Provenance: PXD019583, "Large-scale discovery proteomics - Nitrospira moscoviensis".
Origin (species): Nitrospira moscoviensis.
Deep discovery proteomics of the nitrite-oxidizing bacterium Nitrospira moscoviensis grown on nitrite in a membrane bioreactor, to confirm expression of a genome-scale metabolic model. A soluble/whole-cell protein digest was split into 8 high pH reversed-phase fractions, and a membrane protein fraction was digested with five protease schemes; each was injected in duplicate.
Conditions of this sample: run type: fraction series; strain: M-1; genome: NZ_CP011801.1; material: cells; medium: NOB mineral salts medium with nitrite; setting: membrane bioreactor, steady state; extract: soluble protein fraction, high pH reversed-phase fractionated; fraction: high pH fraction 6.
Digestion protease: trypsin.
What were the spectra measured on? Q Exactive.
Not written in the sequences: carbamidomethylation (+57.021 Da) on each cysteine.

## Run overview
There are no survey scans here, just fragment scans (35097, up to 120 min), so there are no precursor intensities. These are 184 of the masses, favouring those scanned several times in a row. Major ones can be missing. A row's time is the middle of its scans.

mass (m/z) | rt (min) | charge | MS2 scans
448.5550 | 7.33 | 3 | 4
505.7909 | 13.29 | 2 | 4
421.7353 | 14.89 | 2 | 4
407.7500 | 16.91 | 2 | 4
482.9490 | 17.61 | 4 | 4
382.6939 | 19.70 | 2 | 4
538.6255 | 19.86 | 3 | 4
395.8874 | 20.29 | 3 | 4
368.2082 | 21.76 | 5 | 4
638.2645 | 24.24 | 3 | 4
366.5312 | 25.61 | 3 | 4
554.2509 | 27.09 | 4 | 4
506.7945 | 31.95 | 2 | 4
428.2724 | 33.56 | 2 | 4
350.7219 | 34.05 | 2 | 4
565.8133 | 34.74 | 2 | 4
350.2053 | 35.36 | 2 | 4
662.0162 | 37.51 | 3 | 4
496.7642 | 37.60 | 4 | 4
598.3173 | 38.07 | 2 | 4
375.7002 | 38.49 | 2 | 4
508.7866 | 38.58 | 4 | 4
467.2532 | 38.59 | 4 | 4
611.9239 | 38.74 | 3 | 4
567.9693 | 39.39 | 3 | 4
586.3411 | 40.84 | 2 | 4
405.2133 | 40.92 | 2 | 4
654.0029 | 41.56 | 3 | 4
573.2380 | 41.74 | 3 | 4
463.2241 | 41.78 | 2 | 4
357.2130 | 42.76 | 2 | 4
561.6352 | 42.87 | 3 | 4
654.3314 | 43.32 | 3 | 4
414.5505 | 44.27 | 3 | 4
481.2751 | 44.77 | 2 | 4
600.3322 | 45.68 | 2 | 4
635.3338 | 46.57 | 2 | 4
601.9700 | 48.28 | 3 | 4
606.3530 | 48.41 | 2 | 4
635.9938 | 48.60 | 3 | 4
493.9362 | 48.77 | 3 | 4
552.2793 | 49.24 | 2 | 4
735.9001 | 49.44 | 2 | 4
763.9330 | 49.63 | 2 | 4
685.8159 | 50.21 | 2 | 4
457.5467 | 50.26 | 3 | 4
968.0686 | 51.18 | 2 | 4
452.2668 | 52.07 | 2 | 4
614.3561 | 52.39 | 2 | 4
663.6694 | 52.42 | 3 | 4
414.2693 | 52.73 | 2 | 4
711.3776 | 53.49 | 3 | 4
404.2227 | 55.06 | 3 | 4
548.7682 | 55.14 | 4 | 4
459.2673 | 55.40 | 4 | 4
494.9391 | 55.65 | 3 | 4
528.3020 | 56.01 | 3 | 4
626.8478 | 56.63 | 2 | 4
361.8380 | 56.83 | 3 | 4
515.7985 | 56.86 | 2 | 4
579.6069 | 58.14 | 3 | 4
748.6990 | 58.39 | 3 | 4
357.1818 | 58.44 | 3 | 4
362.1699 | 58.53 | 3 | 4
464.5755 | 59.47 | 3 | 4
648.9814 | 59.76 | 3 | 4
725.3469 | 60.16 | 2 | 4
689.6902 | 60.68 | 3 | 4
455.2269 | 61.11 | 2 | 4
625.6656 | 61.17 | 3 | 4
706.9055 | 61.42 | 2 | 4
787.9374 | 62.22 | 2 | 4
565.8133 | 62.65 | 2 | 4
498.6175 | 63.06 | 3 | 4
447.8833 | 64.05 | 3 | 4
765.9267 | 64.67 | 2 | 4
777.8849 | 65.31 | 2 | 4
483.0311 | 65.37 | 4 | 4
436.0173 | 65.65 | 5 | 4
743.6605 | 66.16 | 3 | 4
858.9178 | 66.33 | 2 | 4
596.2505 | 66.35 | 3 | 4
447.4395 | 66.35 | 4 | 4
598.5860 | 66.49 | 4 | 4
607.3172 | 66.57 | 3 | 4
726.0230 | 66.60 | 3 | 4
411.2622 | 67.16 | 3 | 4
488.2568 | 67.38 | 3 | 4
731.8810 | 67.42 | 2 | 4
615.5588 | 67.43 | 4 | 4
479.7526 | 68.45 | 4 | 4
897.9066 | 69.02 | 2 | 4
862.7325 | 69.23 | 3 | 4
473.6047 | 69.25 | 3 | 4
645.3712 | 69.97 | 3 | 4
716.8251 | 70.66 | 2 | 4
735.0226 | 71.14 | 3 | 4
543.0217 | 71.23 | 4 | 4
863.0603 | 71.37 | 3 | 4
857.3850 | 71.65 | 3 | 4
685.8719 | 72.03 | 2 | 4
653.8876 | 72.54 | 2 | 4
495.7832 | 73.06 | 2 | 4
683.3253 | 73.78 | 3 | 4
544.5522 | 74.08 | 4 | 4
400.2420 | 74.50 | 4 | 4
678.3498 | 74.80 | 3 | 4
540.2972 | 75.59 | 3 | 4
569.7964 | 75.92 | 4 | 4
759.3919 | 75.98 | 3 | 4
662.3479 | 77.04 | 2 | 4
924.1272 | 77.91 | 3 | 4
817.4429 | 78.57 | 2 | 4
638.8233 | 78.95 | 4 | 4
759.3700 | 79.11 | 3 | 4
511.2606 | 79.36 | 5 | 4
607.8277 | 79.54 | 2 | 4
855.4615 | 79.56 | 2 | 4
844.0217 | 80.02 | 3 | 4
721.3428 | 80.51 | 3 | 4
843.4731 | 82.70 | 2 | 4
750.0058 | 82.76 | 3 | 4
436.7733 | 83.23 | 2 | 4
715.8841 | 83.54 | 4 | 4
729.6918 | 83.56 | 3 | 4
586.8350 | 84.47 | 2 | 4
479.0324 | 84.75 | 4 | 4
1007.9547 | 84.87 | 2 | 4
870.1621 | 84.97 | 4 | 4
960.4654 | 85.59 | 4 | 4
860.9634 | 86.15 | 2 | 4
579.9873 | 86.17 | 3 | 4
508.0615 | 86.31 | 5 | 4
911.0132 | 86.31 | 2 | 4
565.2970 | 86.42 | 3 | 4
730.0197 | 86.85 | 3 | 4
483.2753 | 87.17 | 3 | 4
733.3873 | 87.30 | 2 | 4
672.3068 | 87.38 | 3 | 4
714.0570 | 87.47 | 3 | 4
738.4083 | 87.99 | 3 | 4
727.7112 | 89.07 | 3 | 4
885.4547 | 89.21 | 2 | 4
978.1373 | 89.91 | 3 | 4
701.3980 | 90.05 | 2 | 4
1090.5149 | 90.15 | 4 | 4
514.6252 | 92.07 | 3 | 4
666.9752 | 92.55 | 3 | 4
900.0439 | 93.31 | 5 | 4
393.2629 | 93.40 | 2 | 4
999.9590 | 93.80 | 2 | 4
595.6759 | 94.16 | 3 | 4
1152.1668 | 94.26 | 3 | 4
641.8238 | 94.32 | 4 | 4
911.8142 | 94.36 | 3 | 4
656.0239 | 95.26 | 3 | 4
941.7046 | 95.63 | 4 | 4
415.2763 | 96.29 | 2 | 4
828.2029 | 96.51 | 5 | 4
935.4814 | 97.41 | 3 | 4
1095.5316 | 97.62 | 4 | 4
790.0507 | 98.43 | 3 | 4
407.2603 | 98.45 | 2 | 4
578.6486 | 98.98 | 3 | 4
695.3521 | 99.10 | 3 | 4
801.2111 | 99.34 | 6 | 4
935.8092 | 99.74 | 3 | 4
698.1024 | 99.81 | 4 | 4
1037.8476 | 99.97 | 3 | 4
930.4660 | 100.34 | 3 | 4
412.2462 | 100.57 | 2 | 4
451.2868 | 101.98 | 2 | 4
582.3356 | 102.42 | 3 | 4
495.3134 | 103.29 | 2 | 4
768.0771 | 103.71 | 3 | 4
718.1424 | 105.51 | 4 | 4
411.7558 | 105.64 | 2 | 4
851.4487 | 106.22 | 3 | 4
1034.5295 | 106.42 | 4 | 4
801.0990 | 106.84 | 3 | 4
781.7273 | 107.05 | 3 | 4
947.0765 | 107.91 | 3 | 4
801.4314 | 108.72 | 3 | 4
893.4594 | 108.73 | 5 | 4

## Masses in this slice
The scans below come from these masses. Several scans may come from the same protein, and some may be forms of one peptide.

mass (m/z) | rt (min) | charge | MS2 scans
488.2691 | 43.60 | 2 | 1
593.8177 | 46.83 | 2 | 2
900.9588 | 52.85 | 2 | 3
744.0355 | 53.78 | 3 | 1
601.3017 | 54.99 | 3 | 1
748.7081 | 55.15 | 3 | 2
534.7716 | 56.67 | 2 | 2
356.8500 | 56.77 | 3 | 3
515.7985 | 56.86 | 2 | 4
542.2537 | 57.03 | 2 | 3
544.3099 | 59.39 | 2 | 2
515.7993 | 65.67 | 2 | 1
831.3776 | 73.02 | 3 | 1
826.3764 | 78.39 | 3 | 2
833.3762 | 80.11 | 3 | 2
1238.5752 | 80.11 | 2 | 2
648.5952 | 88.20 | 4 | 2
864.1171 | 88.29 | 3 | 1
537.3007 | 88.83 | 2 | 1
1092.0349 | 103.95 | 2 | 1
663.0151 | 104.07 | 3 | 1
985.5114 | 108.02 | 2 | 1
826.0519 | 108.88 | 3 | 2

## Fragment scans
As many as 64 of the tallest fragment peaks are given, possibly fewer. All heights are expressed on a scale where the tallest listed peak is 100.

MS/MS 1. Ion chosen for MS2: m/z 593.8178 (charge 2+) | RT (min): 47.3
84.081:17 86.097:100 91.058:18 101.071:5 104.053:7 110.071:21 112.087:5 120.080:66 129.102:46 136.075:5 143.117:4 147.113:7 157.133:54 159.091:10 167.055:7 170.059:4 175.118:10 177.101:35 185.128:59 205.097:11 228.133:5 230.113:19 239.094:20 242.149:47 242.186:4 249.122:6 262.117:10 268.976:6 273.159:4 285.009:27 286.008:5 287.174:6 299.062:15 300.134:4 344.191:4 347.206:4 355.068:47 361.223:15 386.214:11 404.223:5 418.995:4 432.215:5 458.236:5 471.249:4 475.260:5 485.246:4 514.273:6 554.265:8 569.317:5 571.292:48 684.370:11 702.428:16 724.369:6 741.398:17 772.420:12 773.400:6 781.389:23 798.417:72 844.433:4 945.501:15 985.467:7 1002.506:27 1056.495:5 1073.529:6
Peak assignments:
- y2, 230.113
- y3, 386.214
- y4, 514.273
- y5, 571.292
- y6, 684.370
- y7, 741.398
- y8, 798.417
- y10, 1002.506
- b2, 185.128
- b3, 242.149
- y5-NH3, 554.265
- y7-NH3, 724.369
- y8-NH3, 781.389
- b6-H2O, 485.246
- a2, 157.133
- int(GF-CO), 177.101
- int(GF), 205.097
- int(GGL), 228.133
- int(GFG), 262.117
- L/I immonium, 86.097
- Q immonium, 101.071
- R-NH3 immonium, 112.087
- F immonium, 120.080
Possible sequences:
#1 LAGFGGLGQRPN (prob. 99%)
From: Uncharacterized protein (NITMOv2_1768, A0A0K2GB67)

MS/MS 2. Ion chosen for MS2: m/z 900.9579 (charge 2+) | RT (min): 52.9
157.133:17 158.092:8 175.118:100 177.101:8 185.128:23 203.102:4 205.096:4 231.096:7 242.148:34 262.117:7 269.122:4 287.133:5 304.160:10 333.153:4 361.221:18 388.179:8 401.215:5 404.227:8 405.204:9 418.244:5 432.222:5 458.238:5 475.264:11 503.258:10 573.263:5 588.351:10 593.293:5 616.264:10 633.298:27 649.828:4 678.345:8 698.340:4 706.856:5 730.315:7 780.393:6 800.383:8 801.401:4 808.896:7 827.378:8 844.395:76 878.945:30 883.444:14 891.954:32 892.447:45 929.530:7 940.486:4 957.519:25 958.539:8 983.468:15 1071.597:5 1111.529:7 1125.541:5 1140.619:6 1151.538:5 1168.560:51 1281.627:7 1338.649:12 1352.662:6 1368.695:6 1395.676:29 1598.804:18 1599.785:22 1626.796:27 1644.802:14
Against scan 1, this peptide measures about 614.28 Da heavier. The peaks in common include that scan's b2 and b3. Shifted by that mass: scan 1's y2 to 844.395 (y7 here).
Peak assignments:
- y1, 175.118
- y2, 304.160
- y3, 405.204
- y5, 633.298
- y7, 844.395
- y10^2, 593.293
- y11^2, 649.828
- y12^2, 678.345
- y13^2, 706.856
- y14^2, 780.393
- y15^2, 808.896
- b2, 185.128
- b3, 242.148
- b6, 503.258
- b10, 957.519
- b16, 1626.796
- y1-NH3, 158.092
- y2-NH3, 287.133
- y3-NH3, 388.179
- y6-NH3, 730.315
- y8-NH3, 983.468
- y9-NH3, 1111.529
- y10-NH3, 1168.560
- y11-NH3, 1281.627
- y12-NH3, 1338.649
- y13-NH3, 1395.676
- y13-NH3^2, 698.340
- y15-NH3^2, 800.383
- b10-NH3, 940.486
- a2, 157.133
- a6, 475.264
- a10, 929.530
- a16, 1598.804
- parent-H2O^2, 891.954
- parent-NH3^2, 892.447
- int(GF-CO), 177.101
- int(TE-CO), 203.102
- int(GF), 205.096
- int(TE), 231.096
- int(GFG), 262.117
- int(AGFG), 333.153
Possible sequences:
#1 LAGFGGLGQRPNPMTER (prob. 99%)
From: Uncharacterized protein (NITMOv2_1768, A0A0K2GB67)

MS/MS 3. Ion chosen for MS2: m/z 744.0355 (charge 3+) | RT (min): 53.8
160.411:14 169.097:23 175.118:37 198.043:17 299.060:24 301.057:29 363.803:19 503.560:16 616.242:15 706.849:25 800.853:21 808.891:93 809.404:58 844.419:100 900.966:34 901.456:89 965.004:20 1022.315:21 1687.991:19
Relative to scan 2, this peptide measures about 429.18 Da heavier. Recurring here: that scan's y1, y13^2 and y15^2.
Peak assignments:
- y1, 175.118
- y13^2, 706.849
- y15^2, 808.891
- y16^2, 844.419
- y17^2, 900.966
- y18^2, 965.004
Possible sequences:
#1 GN[+0.9840]EKLAGFGGLGQRPNPMTER (prob. 85%)
From: Uncharacterized protein (NITMOv2_1768, A0A0K2GB67)

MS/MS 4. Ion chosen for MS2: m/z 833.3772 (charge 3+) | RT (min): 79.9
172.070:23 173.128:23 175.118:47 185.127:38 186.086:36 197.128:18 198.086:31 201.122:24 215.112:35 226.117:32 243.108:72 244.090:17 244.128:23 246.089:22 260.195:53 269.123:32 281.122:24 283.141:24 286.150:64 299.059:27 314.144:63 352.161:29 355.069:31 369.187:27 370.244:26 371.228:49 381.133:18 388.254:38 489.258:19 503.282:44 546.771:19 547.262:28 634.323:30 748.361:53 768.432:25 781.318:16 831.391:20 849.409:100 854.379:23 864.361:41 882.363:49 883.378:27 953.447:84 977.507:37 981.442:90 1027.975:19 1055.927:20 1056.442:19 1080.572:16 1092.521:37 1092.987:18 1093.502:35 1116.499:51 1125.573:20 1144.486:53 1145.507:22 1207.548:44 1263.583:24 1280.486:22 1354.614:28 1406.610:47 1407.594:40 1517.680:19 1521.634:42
Peak assignments: -
Possible sequences: no reliable match

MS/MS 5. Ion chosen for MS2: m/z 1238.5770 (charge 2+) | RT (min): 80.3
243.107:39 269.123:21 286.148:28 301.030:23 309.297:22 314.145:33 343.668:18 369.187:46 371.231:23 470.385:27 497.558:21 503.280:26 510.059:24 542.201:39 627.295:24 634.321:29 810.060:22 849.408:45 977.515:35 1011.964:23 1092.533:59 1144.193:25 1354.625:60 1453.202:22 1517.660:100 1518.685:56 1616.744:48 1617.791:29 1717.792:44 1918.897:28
Peak assignments:
- y4, 503.280
- y5, 634.321
- y7, 849.408
- y8, 977.515
- y9, 1092.533
- y11, 1354.625
- y13, 1616.744
- y14, 1717.792
- b4, 243.107
- b5, 314.145
- y3-NH3, 371.231
- b7-NH3, 542.201
- a5, 286.148
Possible sequences:
#1 AGGGAMNSLTVYFDDKTNMDQLK (prob. 90%)
From: Uncharacterized protein (NITMOv2_1768, A0A0K2GB67)

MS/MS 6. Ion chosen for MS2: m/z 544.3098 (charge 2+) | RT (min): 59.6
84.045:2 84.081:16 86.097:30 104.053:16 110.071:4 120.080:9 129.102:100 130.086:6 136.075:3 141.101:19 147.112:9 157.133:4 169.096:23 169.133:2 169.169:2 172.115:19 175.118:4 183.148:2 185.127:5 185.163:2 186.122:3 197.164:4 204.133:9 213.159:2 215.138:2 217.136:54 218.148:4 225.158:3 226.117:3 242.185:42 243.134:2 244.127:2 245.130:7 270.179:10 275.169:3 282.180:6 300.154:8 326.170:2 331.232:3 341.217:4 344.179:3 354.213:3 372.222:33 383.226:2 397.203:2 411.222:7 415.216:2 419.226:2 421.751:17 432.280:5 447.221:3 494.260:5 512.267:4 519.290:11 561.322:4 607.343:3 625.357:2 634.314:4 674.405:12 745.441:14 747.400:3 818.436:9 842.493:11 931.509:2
Peak assignments: -
Possible sequences: no reliable match
Some peaks fit a peptide that may have been co-isolated: MLPALETLAK [z=2] - y1 147.112, y2 218.148, b2 245.130, y3 331.232, y4 432.280, y5 561.322, y6 674.405, y7 745.441, y8 842.493

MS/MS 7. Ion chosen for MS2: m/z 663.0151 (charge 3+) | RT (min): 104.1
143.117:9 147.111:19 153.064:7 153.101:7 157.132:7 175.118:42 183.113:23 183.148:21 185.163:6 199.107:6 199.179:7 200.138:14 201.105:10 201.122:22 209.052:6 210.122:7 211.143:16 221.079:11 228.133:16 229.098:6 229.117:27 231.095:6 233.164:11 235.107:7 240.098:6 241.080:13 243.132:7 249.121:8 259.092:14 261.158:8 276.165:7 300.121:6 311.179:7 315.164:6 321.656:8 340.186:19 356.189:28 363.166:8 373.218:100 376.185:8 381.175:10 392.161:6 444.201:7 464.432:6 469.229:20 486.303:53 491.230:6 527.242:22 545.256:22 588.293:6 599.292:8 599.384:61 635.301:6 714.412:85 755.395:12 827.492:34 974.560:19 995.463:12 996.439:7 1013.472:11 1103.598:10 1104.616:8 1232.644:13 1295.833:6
Peak assignments:
- y1, 175.118
- y2, 276.165
- y3, 373.218
- y4, 486.303
- y5, 599.384
- y6, 714.412
- y7, 827.492
- y8, 974.560
- y9, 1103.598
- y10, 1232.644
- b2, 228.133
- b3, 315.164
- b5, 545.256
- b7, 755.395
- b9, 1013.472
- y3-NH3, 356.189
- b2-H2O, 210.122
- b5-H2O, 527.242
- b9-H2O, 995.463
- b9-NH3, 996.439
- a2, 200.138
- int(PL-CO), 183.148
- int(PT), 199.107
- int(LD-CO), 201.122
- int(PL), 211.143
- int(LD), 229.117
- int(TE), 231.095
- int(FL-CO), 233.164
- int(EE-H2O), 241.080
- int(LE), 243.132
- int(EE), 259.092
- int(FL), 261.158
- int(EPL), 340.186
- int(FLD), 376.185
- int(EPLE), 469.229
Possible sequences:
#1 QVSTEPLEEFLDLLPTR (prob. 99%)
From: HD/PDEase domain-containing protein (NITMOv2_3545, A0A0K2GH56)

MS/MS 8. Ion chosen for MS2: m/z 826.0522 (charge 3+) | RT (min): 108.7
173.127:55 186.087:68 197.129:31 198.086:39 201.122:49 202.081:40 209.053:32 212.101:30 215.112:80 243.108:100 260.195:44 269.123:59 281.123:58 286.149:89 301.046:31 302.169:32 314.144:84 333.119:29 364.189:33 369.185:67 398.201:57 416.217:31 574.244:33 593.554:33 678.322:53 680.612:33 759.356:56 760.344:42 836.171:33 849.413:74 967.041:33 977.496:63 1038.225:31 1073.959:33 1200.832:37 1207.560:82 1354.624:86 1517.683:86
Same neutral mass as scan 5, at another charge, but 28 min later. Shared peaks include that scan's b4, b5, y7, y8 and y11.
Peak assignments:
- y2, 260.195
- y7, 849.413
- y8, 977.496
- y10, 1207.560
- y11, 1354.624
- y12, 1517.683
- b3, 186.087
- b4, 243.108
- b5, 314.144
- a4, 215.112
- a5, 286.149
- int(SLT), 302.169
- int(MNS), 333.119
Possible sequences:
#1 AGGGAMNSLTVYFDDKTNMDQLK (prob. 90%)
From: Uncharacterized protein (NITMOv2_1768, A0A0K2GB67)

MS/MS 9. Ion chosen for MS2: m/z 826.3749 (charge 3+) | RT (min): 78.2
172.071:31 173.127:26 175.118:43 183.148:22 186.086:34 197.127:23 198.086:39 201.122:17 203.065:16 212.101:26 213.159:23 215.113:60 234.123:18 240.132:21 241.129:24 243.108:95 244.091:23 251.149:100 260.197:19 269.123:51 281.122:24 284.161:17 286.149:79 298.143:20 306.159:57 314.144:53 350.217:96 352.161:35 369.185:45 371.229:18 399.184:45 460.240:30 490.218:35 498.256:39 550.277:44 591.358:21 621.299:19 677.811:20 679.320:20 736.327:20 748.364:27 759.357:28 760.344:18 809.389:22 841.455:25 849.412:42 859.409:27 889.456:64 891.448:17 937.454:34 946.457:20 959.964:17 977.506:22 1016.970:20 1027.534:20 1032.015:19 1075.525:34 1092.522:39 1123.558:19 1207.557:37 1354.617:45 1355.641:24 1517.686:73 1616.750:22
Against scan 5, the neutral mass is about 0.96 Da heavier. Recurring here: scan 5's b4, b5, y7, y8, y9, y11 and y13.
Peak assignments:
- y2, 260.197
- y6, 748.364
- y7, 849.412
- y8, 977.506
- y9, 1092.522
- y10, 1207.557
- y11, 1354.617
- y11^2, 677.811
- y12, 1517.686
- y12^2, 759.357
- y13, 1616.750
- y14^2, 859.409
- y17^2, 1016.970
- b3, 186.086
- b4, 243.108
- b5, 314.144
- y3-NH3, 371.229
- y9-NH3, 1075.525
- a4, 215.113
- a5, 286.149
- int(GGG), 172.071
Possible sequences:
#1 AGGGAMN[+0.9840]SLTVYFDDKTNMDQLK (prob. 85%)
From: Uncharacterized protein (NITMOv2_1768, A0A0K2GB67)

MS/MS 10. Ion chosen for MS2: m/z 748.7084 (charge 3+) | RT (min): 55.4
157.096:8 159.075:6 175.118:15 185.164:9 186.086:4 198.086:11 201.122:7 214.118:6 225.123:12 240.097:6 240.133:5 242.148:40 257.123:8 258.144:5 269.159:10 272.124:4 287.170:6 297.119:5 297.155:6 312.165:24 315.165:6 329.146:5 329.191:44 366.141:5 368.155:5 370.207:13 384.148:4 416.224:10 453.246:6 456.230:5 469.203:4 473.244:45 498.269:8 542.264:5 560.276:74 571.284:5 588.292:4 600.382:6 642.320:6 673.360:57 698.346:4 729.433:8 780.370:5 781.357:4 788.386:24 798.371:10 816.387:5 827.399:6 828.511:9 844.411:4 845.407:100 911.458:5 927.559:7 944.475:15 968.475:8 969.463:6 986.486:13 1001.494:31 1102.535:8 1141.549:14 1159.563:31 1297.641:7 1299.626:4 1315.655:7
Peak assignments:
- y1, 175.118
- y3, 329.191
- y4, 416.224
- y5, 473.244
- y6, 560.276
- y7, 673.360
- y8, 788.386
- y9, 845.407
- y10, 944.475
- y11, 1001.494
- y12, 1102.535
- y13, 1159.563
- y15, 1315.655
- b2, 242.148
- b3, 370.207
- b5, 498.269
- b7, 642.320
- b9, 816.387
- b11, 986.486
- y3-NH3, 312.165
- y6-H2O, 542.264
- y9-H2O, 827.399
- y13-H2O, 1141.549
- y13-H2O^2, 571.284
- y15-H2O, 1297.641
- b2-NH3, 225.123
- b9-H2O, 798.371
- b10-H2O, 911.458
- b11-H2O, 968.475
- b11-NH3, 969.463
- int(GV), 157.096
- int(AS), 159.075
- int(QG), 186.086
- int(SL), 201.122
- int(GVG), 214.118
- int(SLG-H2O), 240.133
- int(QQ), 257.123
- int(SLG), 258.144
- int(VGD), 272.124
- int(GVGT), 315.165
- int(GVGD), 329.146
Possible sequences:
#1 LQQGASGSSLGVGTGVGDISGSPGR (prob. 99%)
From: Uncharacterized protein (NITMOv2_1768, A0A0K2GB67)

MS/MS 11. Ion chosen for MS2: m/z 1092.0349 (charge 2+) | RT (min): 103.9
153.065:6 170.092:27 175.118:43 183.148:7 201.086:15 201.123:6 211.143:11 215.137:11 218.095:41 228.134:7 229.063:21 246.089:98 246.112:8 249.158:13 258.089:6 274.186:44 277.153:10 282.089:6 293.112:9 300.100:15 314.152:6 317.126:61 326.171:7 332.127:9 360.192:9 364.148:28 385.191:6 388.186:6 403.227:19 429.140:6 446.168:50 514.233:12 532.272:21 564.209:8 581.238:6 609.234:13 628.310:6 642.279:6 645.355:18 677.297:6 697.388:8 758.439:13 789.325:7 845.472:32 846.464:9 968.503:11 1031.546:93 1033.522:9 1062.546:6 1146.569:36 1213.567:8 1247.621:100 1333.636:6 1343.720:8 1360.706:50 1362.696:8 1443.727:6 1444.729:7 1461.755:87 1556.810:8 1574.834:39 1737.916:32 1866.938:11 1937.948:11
Peak assignments:
- y1, 175.118
- y2, 274.186
- y3, 403.227
- y4, 532.272
- y5, 645.355
- y6, 758.439
- y7, 845.472
- y8, 1031.546
- y9, 1146.569
- y10, 1247.621
- y11, 1360.706
- y12, 1461.755
- y13, 1574.834
- y14, 1737.916
- y15, 1866.938
- b2, 246.089
- b3, 317.126
- b4, 446.168
- b5, 609.234
- y12-H2O, 1443.727
- y12-NH3, 1444.729
- y13-H2O, 1556.810
- b2-NH3, 229.063
- b3-NH3, 300.100
- b4-NH3, 429.140
- a2, 218.095
- a5, 581.238
- int(AE), 201.086
- int(SL), 201.123
- int(LT), 215.137
- int(YL-CO), 249.158
- int(YL), 277.153
- int(EY), 293.112
- int(MAE), 332.127
- int(AEY), 364.148
Possible sequences:
#1 NMAEYLTLTDWSLLEEVR (prob. 99%)
From: HD/PDEase domain-containing protein (NITMOv2_3545, A0A0K2GH56)

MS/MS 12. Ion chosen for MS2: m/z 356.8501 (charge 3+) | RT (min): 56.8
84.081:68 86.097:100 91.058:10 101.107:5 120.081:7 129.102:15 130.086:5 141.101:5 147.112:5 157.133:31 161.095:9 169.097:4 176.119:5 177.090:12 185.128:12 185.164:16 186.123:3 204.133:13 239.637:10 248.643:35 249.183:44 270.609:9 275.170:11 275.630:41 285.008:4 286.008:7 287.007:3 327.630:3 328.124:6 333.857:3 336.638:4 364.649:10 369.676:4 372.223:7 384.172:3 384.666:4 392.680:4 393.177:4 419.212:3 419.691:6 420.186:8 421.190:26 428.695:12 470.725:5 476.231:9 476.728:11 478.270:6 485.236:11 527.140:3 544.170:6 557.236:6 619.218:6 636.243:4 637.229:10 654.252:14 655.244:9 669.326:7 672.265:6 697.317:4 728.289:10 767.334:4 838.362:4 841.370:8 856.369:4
Peak assignments:
- y1, 147.112
- y2, 204.133
- y3, 275.170
- y4, 372.223
- y6, 672.265
- y6^2, 336.638
- y7^2, 393.177
- y8^2, 428.695
- y9^2, 485.236
- b6, 697.317
- y1-H2O, 129.102
- y1-NH3, 130.086
- y2-H2O, 186.123
- y6-H2O, 654.252
- y6-NH3, 655.244
- y6-H2O^2, 327.630
- y6-NH3^2, 328.124
- y7-H2O, 767.334
- y7-H2O^2, 384.172
- y7-NH3^2, 384.666
- y8-H2O^2, 419.691
- y8-NH3^2, 420.186
- y9-H2O^2, 476.231
- y9-NH3^2, 476.728
- a2, 185.164
- a6, 669.326
- K-NH3 immonium, 84.081
- L/I immonium, 86.097
- K immonium, 101.107
- F immonium, 120.081
Possible sequences:
#1 VLAIDFPAGK and a calcium ion in place of two protons (+37.947 Da), position not fixed by the fragments (prob. 90%)
From: Uncharacterized protein (NITMOv2_1768, A0A0K2GB67)

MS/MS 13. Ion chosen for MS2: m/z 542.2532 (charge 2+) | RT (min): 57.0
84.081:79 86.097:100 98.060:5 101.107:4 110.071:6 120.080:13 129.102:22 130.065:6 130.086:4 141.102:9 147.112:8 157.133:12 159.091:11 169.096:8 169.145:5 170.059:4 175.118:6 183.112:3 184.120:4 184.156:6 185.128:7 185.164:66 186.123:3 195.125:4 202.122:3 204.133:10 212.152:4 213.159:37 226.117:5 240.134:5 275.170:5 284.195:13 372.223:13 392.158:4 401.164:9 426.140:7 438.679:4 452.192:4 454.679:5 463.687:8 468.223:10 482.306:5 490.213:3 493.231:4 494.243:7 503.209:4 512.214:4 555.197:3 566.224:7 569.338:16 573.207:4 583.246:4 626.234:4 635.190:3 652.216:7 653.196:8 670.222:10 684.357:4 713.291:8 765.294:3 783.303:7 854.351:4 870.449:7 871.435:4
Against scan 12, the neutral mass is about 14.96 Da heavier. Recurring here: that scan's y1, y2, y3 and y4.
Peak assignments:
- y1, 147.112
- y2, 204.133
- y3, 275.170
- y4, 372.223
- b2, 213.159
- b3, 284.195
- y1-H2O, 129.102
- y1-NH3, 130.086
- y2-H2O, 186.123
- a2, 185.164
- int(PA-CO), 141.102
- int(LA-CO), 157.133
- int(PA), 169.096
- int(LA), 185.128
- int(PAG), 226.117
- K-NH3 immonium, 84.081
- L/I immonium, 86.097
- K immonium, 101.107
- F immonium, 120.080
Possible sequences:
#1 VLAIDFPAGK plus an iron(III) ion in place of three protons (+52.911 Da), site not determined (prob. 90%)
From: Uncharacterized protein (NITMOv2_1768, A0A0K2GB67)

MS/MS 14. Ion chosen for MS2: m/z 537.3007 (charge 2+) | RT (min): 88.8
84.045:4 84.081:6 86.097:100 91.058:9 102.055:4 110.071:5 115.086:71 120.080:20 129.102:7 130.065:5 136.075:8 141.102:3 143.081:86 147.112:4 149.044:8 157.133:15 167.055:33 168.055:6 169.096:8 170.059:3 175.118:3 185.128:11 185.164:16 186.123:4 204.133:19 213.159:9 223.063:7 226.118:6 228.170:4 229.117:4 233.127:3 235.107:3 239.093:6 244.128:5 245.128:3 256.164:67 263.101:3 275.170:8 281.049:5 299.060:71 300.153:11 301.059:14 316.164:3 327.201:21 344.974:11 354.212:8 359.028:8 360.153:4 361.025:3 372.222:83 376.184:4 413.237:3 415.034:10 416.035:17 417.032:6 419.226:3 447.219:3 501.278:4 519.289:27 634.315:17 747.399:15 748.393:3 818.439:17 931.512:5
Relative to scan 12, the neutral mass is about 5.06 Da heavier. Shared peaks include scan 12's y1, y2, y3 and y4.
Peak assignments:
- y1, 147.112
- y2, 204.133
- y3, 275.170
- y4, 372.222
- y5, 519.289
- y6, 634.315
- y7, 747.399
- y8, 818.439
- y9, 931.512
- b1, 143.081
- b2, 256.164
- b3, 327.201
- y1-H2O, 129.102
- y2-H2O, 186.123
- y4-H2O, 354.212
- a1, 115.086
- a2, 228.170
- int(PA-CO), 141.102
- int(LA-CO), 157.133
- int(PA), 169.096
- int(LA), 185.128
- int(PAG), 226.118
- int(ID), 229.117
- int(DF-CO), 235.107
- int(FP), 245.128
- int(DF), 263.101
- int(AID), 300.153
- int(FPA), 316.164
- int(DFP), 360.153
- int(IDF), 376.184
- int(LAID), 413.237
- int(AIDF), 447.219
- K-NH3 immonium, 84.081
- L/I immonium, 86.097
- F immonium, 120.080
Possible sequences:
#1 [+43.0058]-VLAIDFPAGK (prob. 90%)
From: Uncharacterized protein (NITMOv2_1768, A0A0K2GB67)

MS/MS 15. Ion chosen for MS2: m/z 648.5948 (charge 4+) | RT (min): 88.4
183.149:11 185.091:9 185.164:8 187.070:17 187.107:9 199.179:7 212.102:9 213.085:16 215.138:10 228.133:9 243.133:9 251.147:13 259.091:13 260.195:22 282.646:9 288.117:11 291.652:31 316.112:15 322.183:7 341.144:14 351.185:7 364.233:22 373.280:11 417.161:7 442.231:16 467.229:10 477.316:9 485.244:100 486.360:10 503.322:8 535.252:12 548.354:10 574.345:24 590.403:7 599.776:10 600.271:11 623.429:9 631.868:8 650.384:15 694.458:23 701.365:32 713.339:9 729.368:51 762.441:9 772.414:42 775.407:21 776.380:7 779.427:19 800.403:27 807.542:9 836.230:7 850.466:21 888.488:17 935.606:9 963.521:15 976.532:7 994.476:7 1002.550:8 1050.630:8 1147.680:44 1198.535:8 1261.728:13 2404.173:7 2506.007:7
Peak assignments:
- y2, 260.195
- y3, 373.280
- y4, 486.360
- y5, 623.429
- y6, 694.458
- y7, 807.542
- y8, 935.606
- y9, 1050.630
- y10, 1147.680
- y10^2, 574.345
- y11, 1261.728
- b5, 485.244
- b6^2, 291.652
- b7, 729.368
- b8, 800.403
- b5-H2O, 467.229
- b6-H2O^2, 282.646
- b11-H2O^2, 535.252
- b12-H2O, 1198.535
- b12-H2O^2, 599.776
- b12-NH3^2, 600.271
- b14-H2O^2, 713.339
- int(SP), 185.091
- int(GE), 187.070
- int(NP), 212.102
- int(PD), 213.085
- int(EL-CO), 215.138
- int(LN), 228.133
- int(EL), 243.133
- int(EE), 259.091
- int(TGE), 288.117
- int(GEE), 316.112
- int(PDQ), 341.144
- int(HLI), 364.233
- int(TGEE), 417.161
- int(HLIL), 477.316
Possible sequences:
#1 RSPSGPFATGEELNPDQIAHLILK isolated at M+1 (prob. 98%)
From: HD/PDEase domain-containing protein (NITMOv2_3545, A0A0K2GH56)

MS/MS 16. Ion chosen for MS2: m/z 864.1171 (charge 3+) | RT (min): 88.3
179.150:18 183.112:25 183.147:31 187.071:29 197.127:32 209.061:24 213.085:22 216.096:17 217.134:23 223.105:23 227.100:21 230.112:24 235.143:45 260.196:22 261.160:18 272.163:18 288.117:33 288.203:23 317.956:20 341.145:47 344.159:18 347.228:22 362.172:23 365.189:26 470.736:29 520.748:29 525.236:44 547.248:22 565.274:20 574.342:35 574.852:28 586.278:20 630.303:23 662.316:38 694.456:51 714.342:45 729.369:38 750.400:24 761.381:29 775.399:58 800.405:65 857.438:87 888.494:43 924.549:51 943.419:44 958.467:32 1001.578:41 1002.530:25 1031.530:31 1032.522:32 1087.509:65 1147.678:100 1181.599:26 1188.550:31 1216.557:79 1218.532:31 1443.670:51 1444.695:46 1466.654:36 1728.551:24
Peak assignments:
- y2, 260.196
- y6, 694.456
- y10, 1147.678
- y10^2, 574.342
- b7, 729.369
- b7^2, 365.189
- b8, 800.405
- b10, 958.467
- b11, 1087.509
- b12, 1216.557
- b14, 1443.670
- b6-NH3, 565.274
- b10-H2O^2, 470.736
- int(ATG), 230.112
- int(TGE), 288.117
- int(PDQ), 341.145
Possible sequences:
#1 RSPSGPFATGEELNPDQIAHLILK (prob. 90%)
From: HD/PDEase domain-containing protein (NITMOv2_3545, A0A0K2GH56)

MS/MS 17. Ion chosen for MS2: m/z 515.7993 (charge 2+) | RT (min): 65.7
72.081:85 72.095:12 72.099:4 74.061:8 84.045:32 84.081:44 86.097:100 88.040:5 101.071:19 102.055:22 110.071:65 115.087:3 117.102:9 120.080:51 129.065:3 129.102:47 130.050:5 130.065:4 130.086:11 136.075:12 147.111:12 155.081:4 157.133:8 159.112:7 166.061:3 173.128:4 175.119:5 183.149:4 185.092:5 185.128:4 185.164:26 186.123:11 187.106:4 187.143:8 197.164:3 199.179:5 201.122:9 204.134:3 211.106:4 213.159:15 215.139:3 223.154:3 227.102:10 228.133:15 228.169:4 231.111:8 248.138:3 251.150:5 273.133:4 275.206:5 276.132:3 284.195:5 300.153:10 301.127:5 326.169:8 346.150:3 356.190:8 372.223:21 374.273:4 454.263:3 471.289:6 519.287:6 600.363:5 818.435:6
Against scan 12, the neutral mass is about 37.94 Da lighter. The peaks in common include scan 12's y1, y2 and y4.
Peak assignments:
- y1, 147.111
- y2, 204.134
- y4, 372.223
- y5, 519.287
- y8, 818.435
- b2, 213.159
- b3, 284.195
- y1-H2O, 129.102
- y1-NH3, 130.086
- y2-H2O, 186.123
- y2-NH3, 187.106
- a2, 185.164
- int(AG-CO), 101.071
- int(AG), 129.065
- int(LA-CO), 157.133
- int(LA), 185.128
- int(AID), 300.153
- V immonium, 72.081
- K-NH3 immonium, 84.081
- L/I immonium, 86.097
- D immonium, 88.040
- F immonium, 120.080
Possible sequences:
#1 VLAIDFPAGK (prob. 99%)
From: Uncharacterized protein (NITMOv2_1768, A0A0K2GB67)

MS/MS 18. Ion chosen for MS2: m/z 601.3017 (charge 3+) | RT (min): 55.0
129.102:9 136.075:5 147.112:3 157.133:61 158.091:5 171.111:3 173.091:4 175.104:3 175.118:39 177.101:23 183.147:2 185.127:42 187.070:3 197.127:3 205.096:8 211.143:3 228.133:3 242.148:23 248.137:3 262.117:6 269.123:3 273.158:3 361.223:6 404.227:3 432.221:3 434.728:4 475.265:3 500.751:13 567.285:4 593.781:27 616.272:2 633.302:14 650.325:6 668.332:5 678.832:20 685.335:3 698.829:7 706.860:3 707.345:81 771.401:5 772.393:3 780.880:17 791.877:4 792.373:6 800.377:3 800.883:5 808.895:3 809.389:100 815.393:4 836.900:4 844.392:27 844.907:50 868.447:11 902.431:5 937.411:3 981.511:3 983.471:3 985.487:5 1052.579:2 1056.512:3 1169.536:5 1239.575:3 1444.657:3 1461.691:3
Relative to scan 2, this peptide measures about 0.98 Da heavier. Shared peaks include scan 2's b2, b3, y1, y5 and y7. Moved by the same mass, divided by the ion's charge: that scan's y10^2 to 593.781, y11^2 to 650.325, y12^2 to 678.832, y13^2 to 707.345, y14^2 to 780.880.
Peak assignments:
- y1, 175.118
- y5, 633.302
- y7, 844.392
- y8^2, 500.751
- y10^2, 593.781
- y11^2, 650.325
- y12^2, 678.832
- y13^2, 707.345
- y14^2, 780.880
- y15^2, 809.389
- y16^2, 844.907
- b2, 185.127
- b3, 242.148
- y1-NH3, 158.091
- y5-NH3, 616.272
- y8-NH3, 983.471
- y10-NH3, 1169.536
- y13-NH3^2, 698.829
- y15-H2O^2, 800.377
- y15-NH3^2, 800.883
- a2, 157.133
- int(GL), 171.111
- int(GF-CO), 177.101
- int(GQ[+0.9840]), 187.070
- int(GF), 205.096
- int(GGL), 228.133
- int(GFG), 262.117
Possible sequences:
#1 LAGFGGLGQ[+0.9840]RPNPMTER (prob. 98%)
From: Uncharacterized protein (NITMOv2_1768, A0A0K2GB67)

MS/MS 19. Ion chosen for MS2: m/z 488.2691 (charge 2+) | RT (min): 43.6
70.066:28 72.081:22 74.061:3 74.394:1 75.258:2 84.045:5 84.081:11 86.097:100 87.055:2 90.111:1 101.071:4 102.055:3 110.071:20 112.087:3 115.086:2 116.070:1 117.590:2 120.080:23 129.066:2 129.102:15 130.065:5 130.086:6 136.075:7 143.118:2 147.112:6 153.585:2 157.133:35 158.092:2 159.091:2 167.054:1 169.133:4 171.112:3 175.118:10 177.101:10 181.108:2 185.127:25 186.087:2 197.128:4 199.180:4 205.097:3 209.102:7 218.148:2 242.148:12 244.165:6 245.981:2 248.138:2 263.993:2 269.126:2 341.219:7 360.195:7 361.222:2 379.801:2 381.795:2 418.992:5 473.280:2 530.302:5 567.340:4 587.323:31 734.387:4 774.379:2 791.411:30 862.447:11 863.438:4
Relative to scan 1, this peptide measures about 211.10 Da lighter. The peaks in common include that scan's b2 and b3. Shifted by that mass: that scan's y3 to 175.118 (y1 here), y5 to 360.195 (y3 here), y6 to 473.280 (y4 here), y7 to 530.302 (y5 here), y8 to 587.323 (y6 here).
Peak assignments:
- y1, 175.118
- y3, 360.195
- y4, 473.280
- y5, 530.302
- y6, 587.323
- y7, 734.387
- y8, 791.411
- y9, 862.447
- b2, 185.127
- b3, 242.148
- y1-NH3, 158.092
- y8-NH3, 774.379
- a2, 157.133
- int(AG), 129.066
- int(GL-CO), 143.118
- int(GL), 171.112
- int(GF-CO), 177.101
- int(GQ), 186.087
- int(GF), 205.097
- Q-NH3 immonium, 84.045
- L/I immonium, 86.097
- Q immonium, 101.071
- R-NH3 immonium, 112.087
- F immonium, 120.080
Possible sequences:
#1 LAGFGGLGQR (prob. 99%)
From: Uncharacterized protein (NITMOv2_1768, A0A0K2GB67)

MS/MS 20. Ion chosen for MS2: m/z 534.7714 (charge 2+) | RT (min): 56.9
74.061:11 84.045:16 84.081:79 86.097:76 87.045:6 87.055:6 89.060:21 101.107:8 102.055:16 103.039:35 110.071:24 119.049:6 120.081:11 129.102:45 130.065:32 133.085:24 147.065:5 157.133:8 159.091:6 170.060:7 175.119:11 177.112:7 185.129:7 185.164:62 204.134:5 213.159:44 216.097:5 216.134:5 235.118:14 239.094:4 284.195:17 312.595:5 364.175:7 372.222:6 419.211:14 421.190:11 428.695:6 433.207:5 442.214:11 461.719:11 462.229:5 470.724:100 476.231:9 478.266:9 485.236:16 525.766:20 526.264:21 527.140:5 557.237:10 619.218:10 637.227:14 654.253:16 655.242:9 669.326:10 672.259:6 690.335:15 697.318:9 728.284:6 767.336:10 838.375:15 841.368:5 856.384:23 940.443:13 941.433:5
The same neutral mass as scan 12, at another charge and at about the same time. The peaks in common include that scan's b6, y2, y4, y6, y8^2 and y9^2.
Peak assignments:
- y2, 204.134
- y4, 372.222
- y6, 672.259
- y8, 856.384
- y8^2, 428.695
- y9^2, 485.236
- b2, 213.159
- b3, 284.195
- b6, 697.318
- y1-H2O, 129.102
- y6-H2O, 654.253
- y6-NH3, 655.242
- y7-H2O, 767.336
- y8-H2O, 838.375
- y9-H2O^2, 476.231
- a2, 185.164
- a6, 669.326
- parent-H2O^2, 525.766
- parent-NH3^2, 526.264
- K-NH3 immonium, 84.081
- L/I immonium, 86.097
- K immonium, 101.107
- F immonium, 120.081
Possible sequences:
#1 VLAIDFPAGK + a calcium ion in place of two protons (+37.947 Da) (site open) (prob. 90%)
From: Uncharacterized protein (NITMOv2_1768, A0A0K2GB67)

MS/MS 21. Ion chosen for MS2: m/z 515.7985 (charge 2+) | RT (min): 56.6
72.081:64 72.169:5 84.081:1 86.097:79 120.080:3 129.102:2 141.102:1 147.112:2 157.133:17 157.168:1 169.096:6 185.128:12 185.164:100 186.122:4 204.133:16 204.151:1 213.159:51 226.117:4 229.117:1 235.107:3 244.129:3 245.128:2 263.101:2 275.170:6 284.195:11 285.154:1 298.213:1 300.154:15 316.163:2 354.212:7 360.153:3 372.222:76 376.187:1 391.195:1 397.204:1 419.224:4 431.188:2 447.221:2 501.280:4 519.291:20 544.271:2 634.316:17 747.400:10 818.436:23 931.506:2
Same precursor as scan 17, but 9 min earlier. The peaks in common include that scan's b2, b3, y1, y2, y4, y5 and y8.
Peak assignments:
- y1, 147.112
- y2, 204.133
- y3, 275.170
- y4, 372.222
- y5, 519.291
- y6, 634.316
- y7, 747.400
- y8, 818.436
- b2, 213.159
- b3, 284.195
- y1-H2O, 129.102
- y2-H2O, 186.122
- y4-H2O, 354.212
- a2, 185.164
- int(PA-CO), 141.102
- int(LA-CO), 157.133
- int(PA), 169.096
- int(LA), 185.128
- int(PAG), 226.117
- int(ID), 229.117
- int(DF-CO), 235.107
- int(FP), 245.128
- int(DF), 263.101
- int(LAI), 298.213
- int(AID), 300.154
- int(FPA), 316.163
- int(DFP), 360.153
- int(IDF), 376.187
- int(DFPA), 431.188
- int(AIDF), 447.221
- V immonium, 72.081
- K-NH3 immonium, 84.081
- L/I immonium, 86.097
- F immonium, 120.080
Possible sequences:
#1 VLAIDFPAGK (prob. 99%)
From: Uncharacterized protein (NITMOv2_1768, A0A0K2GB67)

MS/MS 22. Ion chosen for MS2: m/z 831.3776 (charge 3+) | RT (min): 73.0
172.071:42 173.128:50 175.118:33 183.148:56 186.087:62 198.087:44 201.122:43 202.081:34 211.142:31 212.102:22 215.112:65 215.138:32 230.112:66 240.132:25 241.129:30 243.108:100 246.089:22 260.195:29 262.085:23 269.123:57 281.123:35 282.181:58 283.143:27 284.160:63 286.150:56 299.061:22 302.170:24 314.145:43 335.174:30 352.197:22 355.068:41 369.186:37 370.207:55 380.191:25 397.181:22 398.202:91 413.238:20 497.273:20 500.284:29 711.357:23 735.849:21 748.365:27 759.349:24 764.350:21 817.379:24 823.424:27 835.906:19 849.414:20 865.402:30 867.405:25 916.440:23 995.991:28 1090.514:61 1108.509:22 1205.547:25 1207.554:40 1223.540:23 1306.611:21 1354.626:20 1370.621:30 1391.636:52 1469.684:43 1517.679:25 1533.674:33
Against scan 5, the neutral mass is about 15.97 Da heavier. Recurring here: scan 5's b4 and b5. Moved by the same mass: that scan's y9 to 1108.509, y11 to 1370.621.
Peak assignments:
- y2, 260.195
- y6, 764.350
- y7, 865.402
- y9, 1108.509
- y10, 1223.540
- y11, 1370.621
- y12, 1533.674
- y14^2, 867.405
- b3, 186.087
- b4, 243.108
- b5, 314.145
- b9, 759.349
- y9-H2O, 1090.514
- y10-H2O, 1205.547
- y12-CH4SO, 1469.684
- a4, 215.112
- a5, 286.150
- int(GGG), 172.071
- int(SLT-H2O), 284.160
- int(SLT), 302.170
Possible sequences:
#1 AGGGAMNSLTVYFDDKTNM[+15.9949]DQLK (prob. 80%)
#2 AGGGAM[+15.9949]NSLTVYFDDKTNMDQLK (prob. 10%)
From: Uncharacterized protein (NITMOv2_1768, A0A0K2GB67)

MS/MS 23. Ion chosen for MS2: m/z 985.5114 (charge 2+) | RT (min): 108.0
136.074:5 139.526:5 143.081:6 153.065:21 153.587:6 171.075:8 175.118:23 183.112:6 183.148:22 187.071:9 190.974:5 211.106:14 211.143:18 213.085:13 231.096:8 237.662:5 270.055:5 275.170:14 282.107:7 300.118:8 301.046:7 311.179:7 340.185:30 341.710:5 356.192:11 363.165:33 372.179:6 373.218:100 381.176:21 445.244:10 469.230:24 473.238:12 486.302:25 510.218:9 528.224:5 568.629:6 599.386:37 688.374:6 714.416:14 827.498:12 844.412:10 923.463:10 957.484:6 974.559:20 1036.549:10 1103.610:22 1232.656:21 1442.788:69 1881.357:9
Compared with scan 7, the neutral mass is about 17.02 Da lighter. The peaks in common include scan 7's y3, y4, y5, y6, y7, y8, y9 and y10.
Peak assignments:
- y1, 175.118
- y3, 373.218
- y4, 486.302
- y5, 599.386
- y6, 714.416
- y7, 827.498
- y8, 974.559
- y9, 1103.610
- y10, 1232.656
- y12, 1442.788
- b2, 211.106
- b5, 528.224
- y3-NH3, 356.192
- b4-H2O, 381.176
- b5-H2O, 510.218
- a2, 183.112
- int(PL-CO), 183.148
- int(PL), 211.143
- int(TE-H2O), 213.085
- int(TE), 231.096
- int(EPL), 340.185
- int(EPLE), 469.230
Possible sequences:
#1 [-17.0265]-QVSTEPLEEFLDLLPTR (prob. 90%)
From: HD/PDEase domain-containing protein (NITMOv2_3545, A0A0K2GH56)

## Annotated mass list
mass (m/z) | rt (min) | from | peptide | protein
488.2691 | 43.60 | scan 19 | LAGFGGLGQR | Uncharacterized protein (A0A0K2GB67)
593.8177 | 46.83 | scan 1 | LAGFGGLGQRPN | Uncharacterized protein (A0A0K2GB67)
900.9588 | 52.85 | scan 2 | LAGFGGLGQRPNPMTER | Uncharacterized protein (A0A0K2GB67)
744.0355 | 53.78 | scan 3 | GN[+0.9840]EKLAGFGGLGQRPNPMTER | Uncharacterized protein (A0A0K2GB67)
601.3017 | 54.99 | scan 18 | LAGFGGLGQ[+0.9840]RPNPMTER | Uncharacterized protein (A0A0K2GB67)
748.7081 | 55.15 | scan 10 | LQQGASGSSLGVGTGVGDISGSPGR | Uncharacterized protein (A0A0K2GB67)
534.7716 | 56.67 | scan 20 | VLAIDFPAGK and a calcium ion in place of two protons (+37.947 Da), position not fixed by the fragments | Uncharacterized protein (A0A0K2GB67)
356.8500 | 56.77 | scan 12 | VLAIDFPAGK with a calcium ion in place of two protons (+37.947 Da); the site is not settled | Uncharacterized protein (A0A0K2GB67)
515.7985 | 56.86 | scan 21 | VLAIDFPAGK | Uncharacterized protein (A0A0K2GB67)
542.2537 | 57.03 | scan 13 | VLAIDFPAGK + an iron(III) ion in place of three protons (+52.911 Da) (site open) | Uncharacterized protein (A0A0K2GB67)
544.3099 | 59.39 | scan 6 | not assigned | -
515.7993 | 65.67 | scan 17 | VLAIDFPAGK | Uncharacterized protein (A0A0K2GB67)
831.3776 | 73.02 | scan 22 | AGGGAMNSLTVYFDDKTNM[+15.9949]DQLK (site uncertain) | Uncharacterized protein (A0A0K2GB67)
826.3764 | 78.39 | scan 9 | AGGGAMN[+0.9840]SLTVYFDDKTNMDQLK | Uncharacterized protein (A0A0K2GB67)
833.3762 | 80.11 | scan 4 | not assigned | -
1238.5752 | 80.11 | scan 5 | AGGGAMNSLTVYFDDKTNMDQLK | Uncharacterized protein (A0A0K2GB67)
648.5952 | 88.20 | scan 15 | RSPSGPFATGEELNPDQIAHLILK isolated at M+1 | HD/PDEase domain-containing protein (A0A0K2GH56)
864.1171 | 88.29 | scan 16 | RSPSGPFATGEELNPDQIAHLILK | HD/PDEase domain-containing protein (A0A0K2GH56)
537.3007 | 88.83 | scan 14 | [+43.0058]-VLAIDFPAGK | Uncharacterized protein (A0A0K2GB67)
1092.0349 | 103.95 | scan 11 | NMAEYLTLTDWSLLEEVR | HD/PDEase domain-containing protein (A0A0K2GH56)
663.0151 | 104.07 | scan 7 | QVSTEPLEEFLDLLPTR | HD/PDEase domain-containing protein (A0A0K2GH56)
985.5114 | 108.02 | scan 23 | [-17.0265]-QVSTEPLEEFLDLLPTR | HD/PDEase domain-containing protein (A0A0K2GH56)
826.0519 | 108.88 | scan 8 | AGGGAMNSLTVYFDDKTNMDQLK | Uncharacterized protein (A0A0K2GB67)

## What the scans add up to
- Scans 1, 2, 3, 5, 8, 9, 10, 12, 13, 14, 17, 18, 19, 20, 21 and 22: 7 peptides of Uncharacterized protein (NITMOv2_1768, A0A0K2GB67). These scans cover residues 26-50, 73-82, 97-119 and 156-176 of its 248 residues.
- Scans 7, 11, 15, 16 and 23: 3 peptides of HD/PDEase domain-containing protein (NITMOv2_3545, A0A0K2GH56). These scans cover residues 163-186, 304-321 and 420-436 of its 472 residues.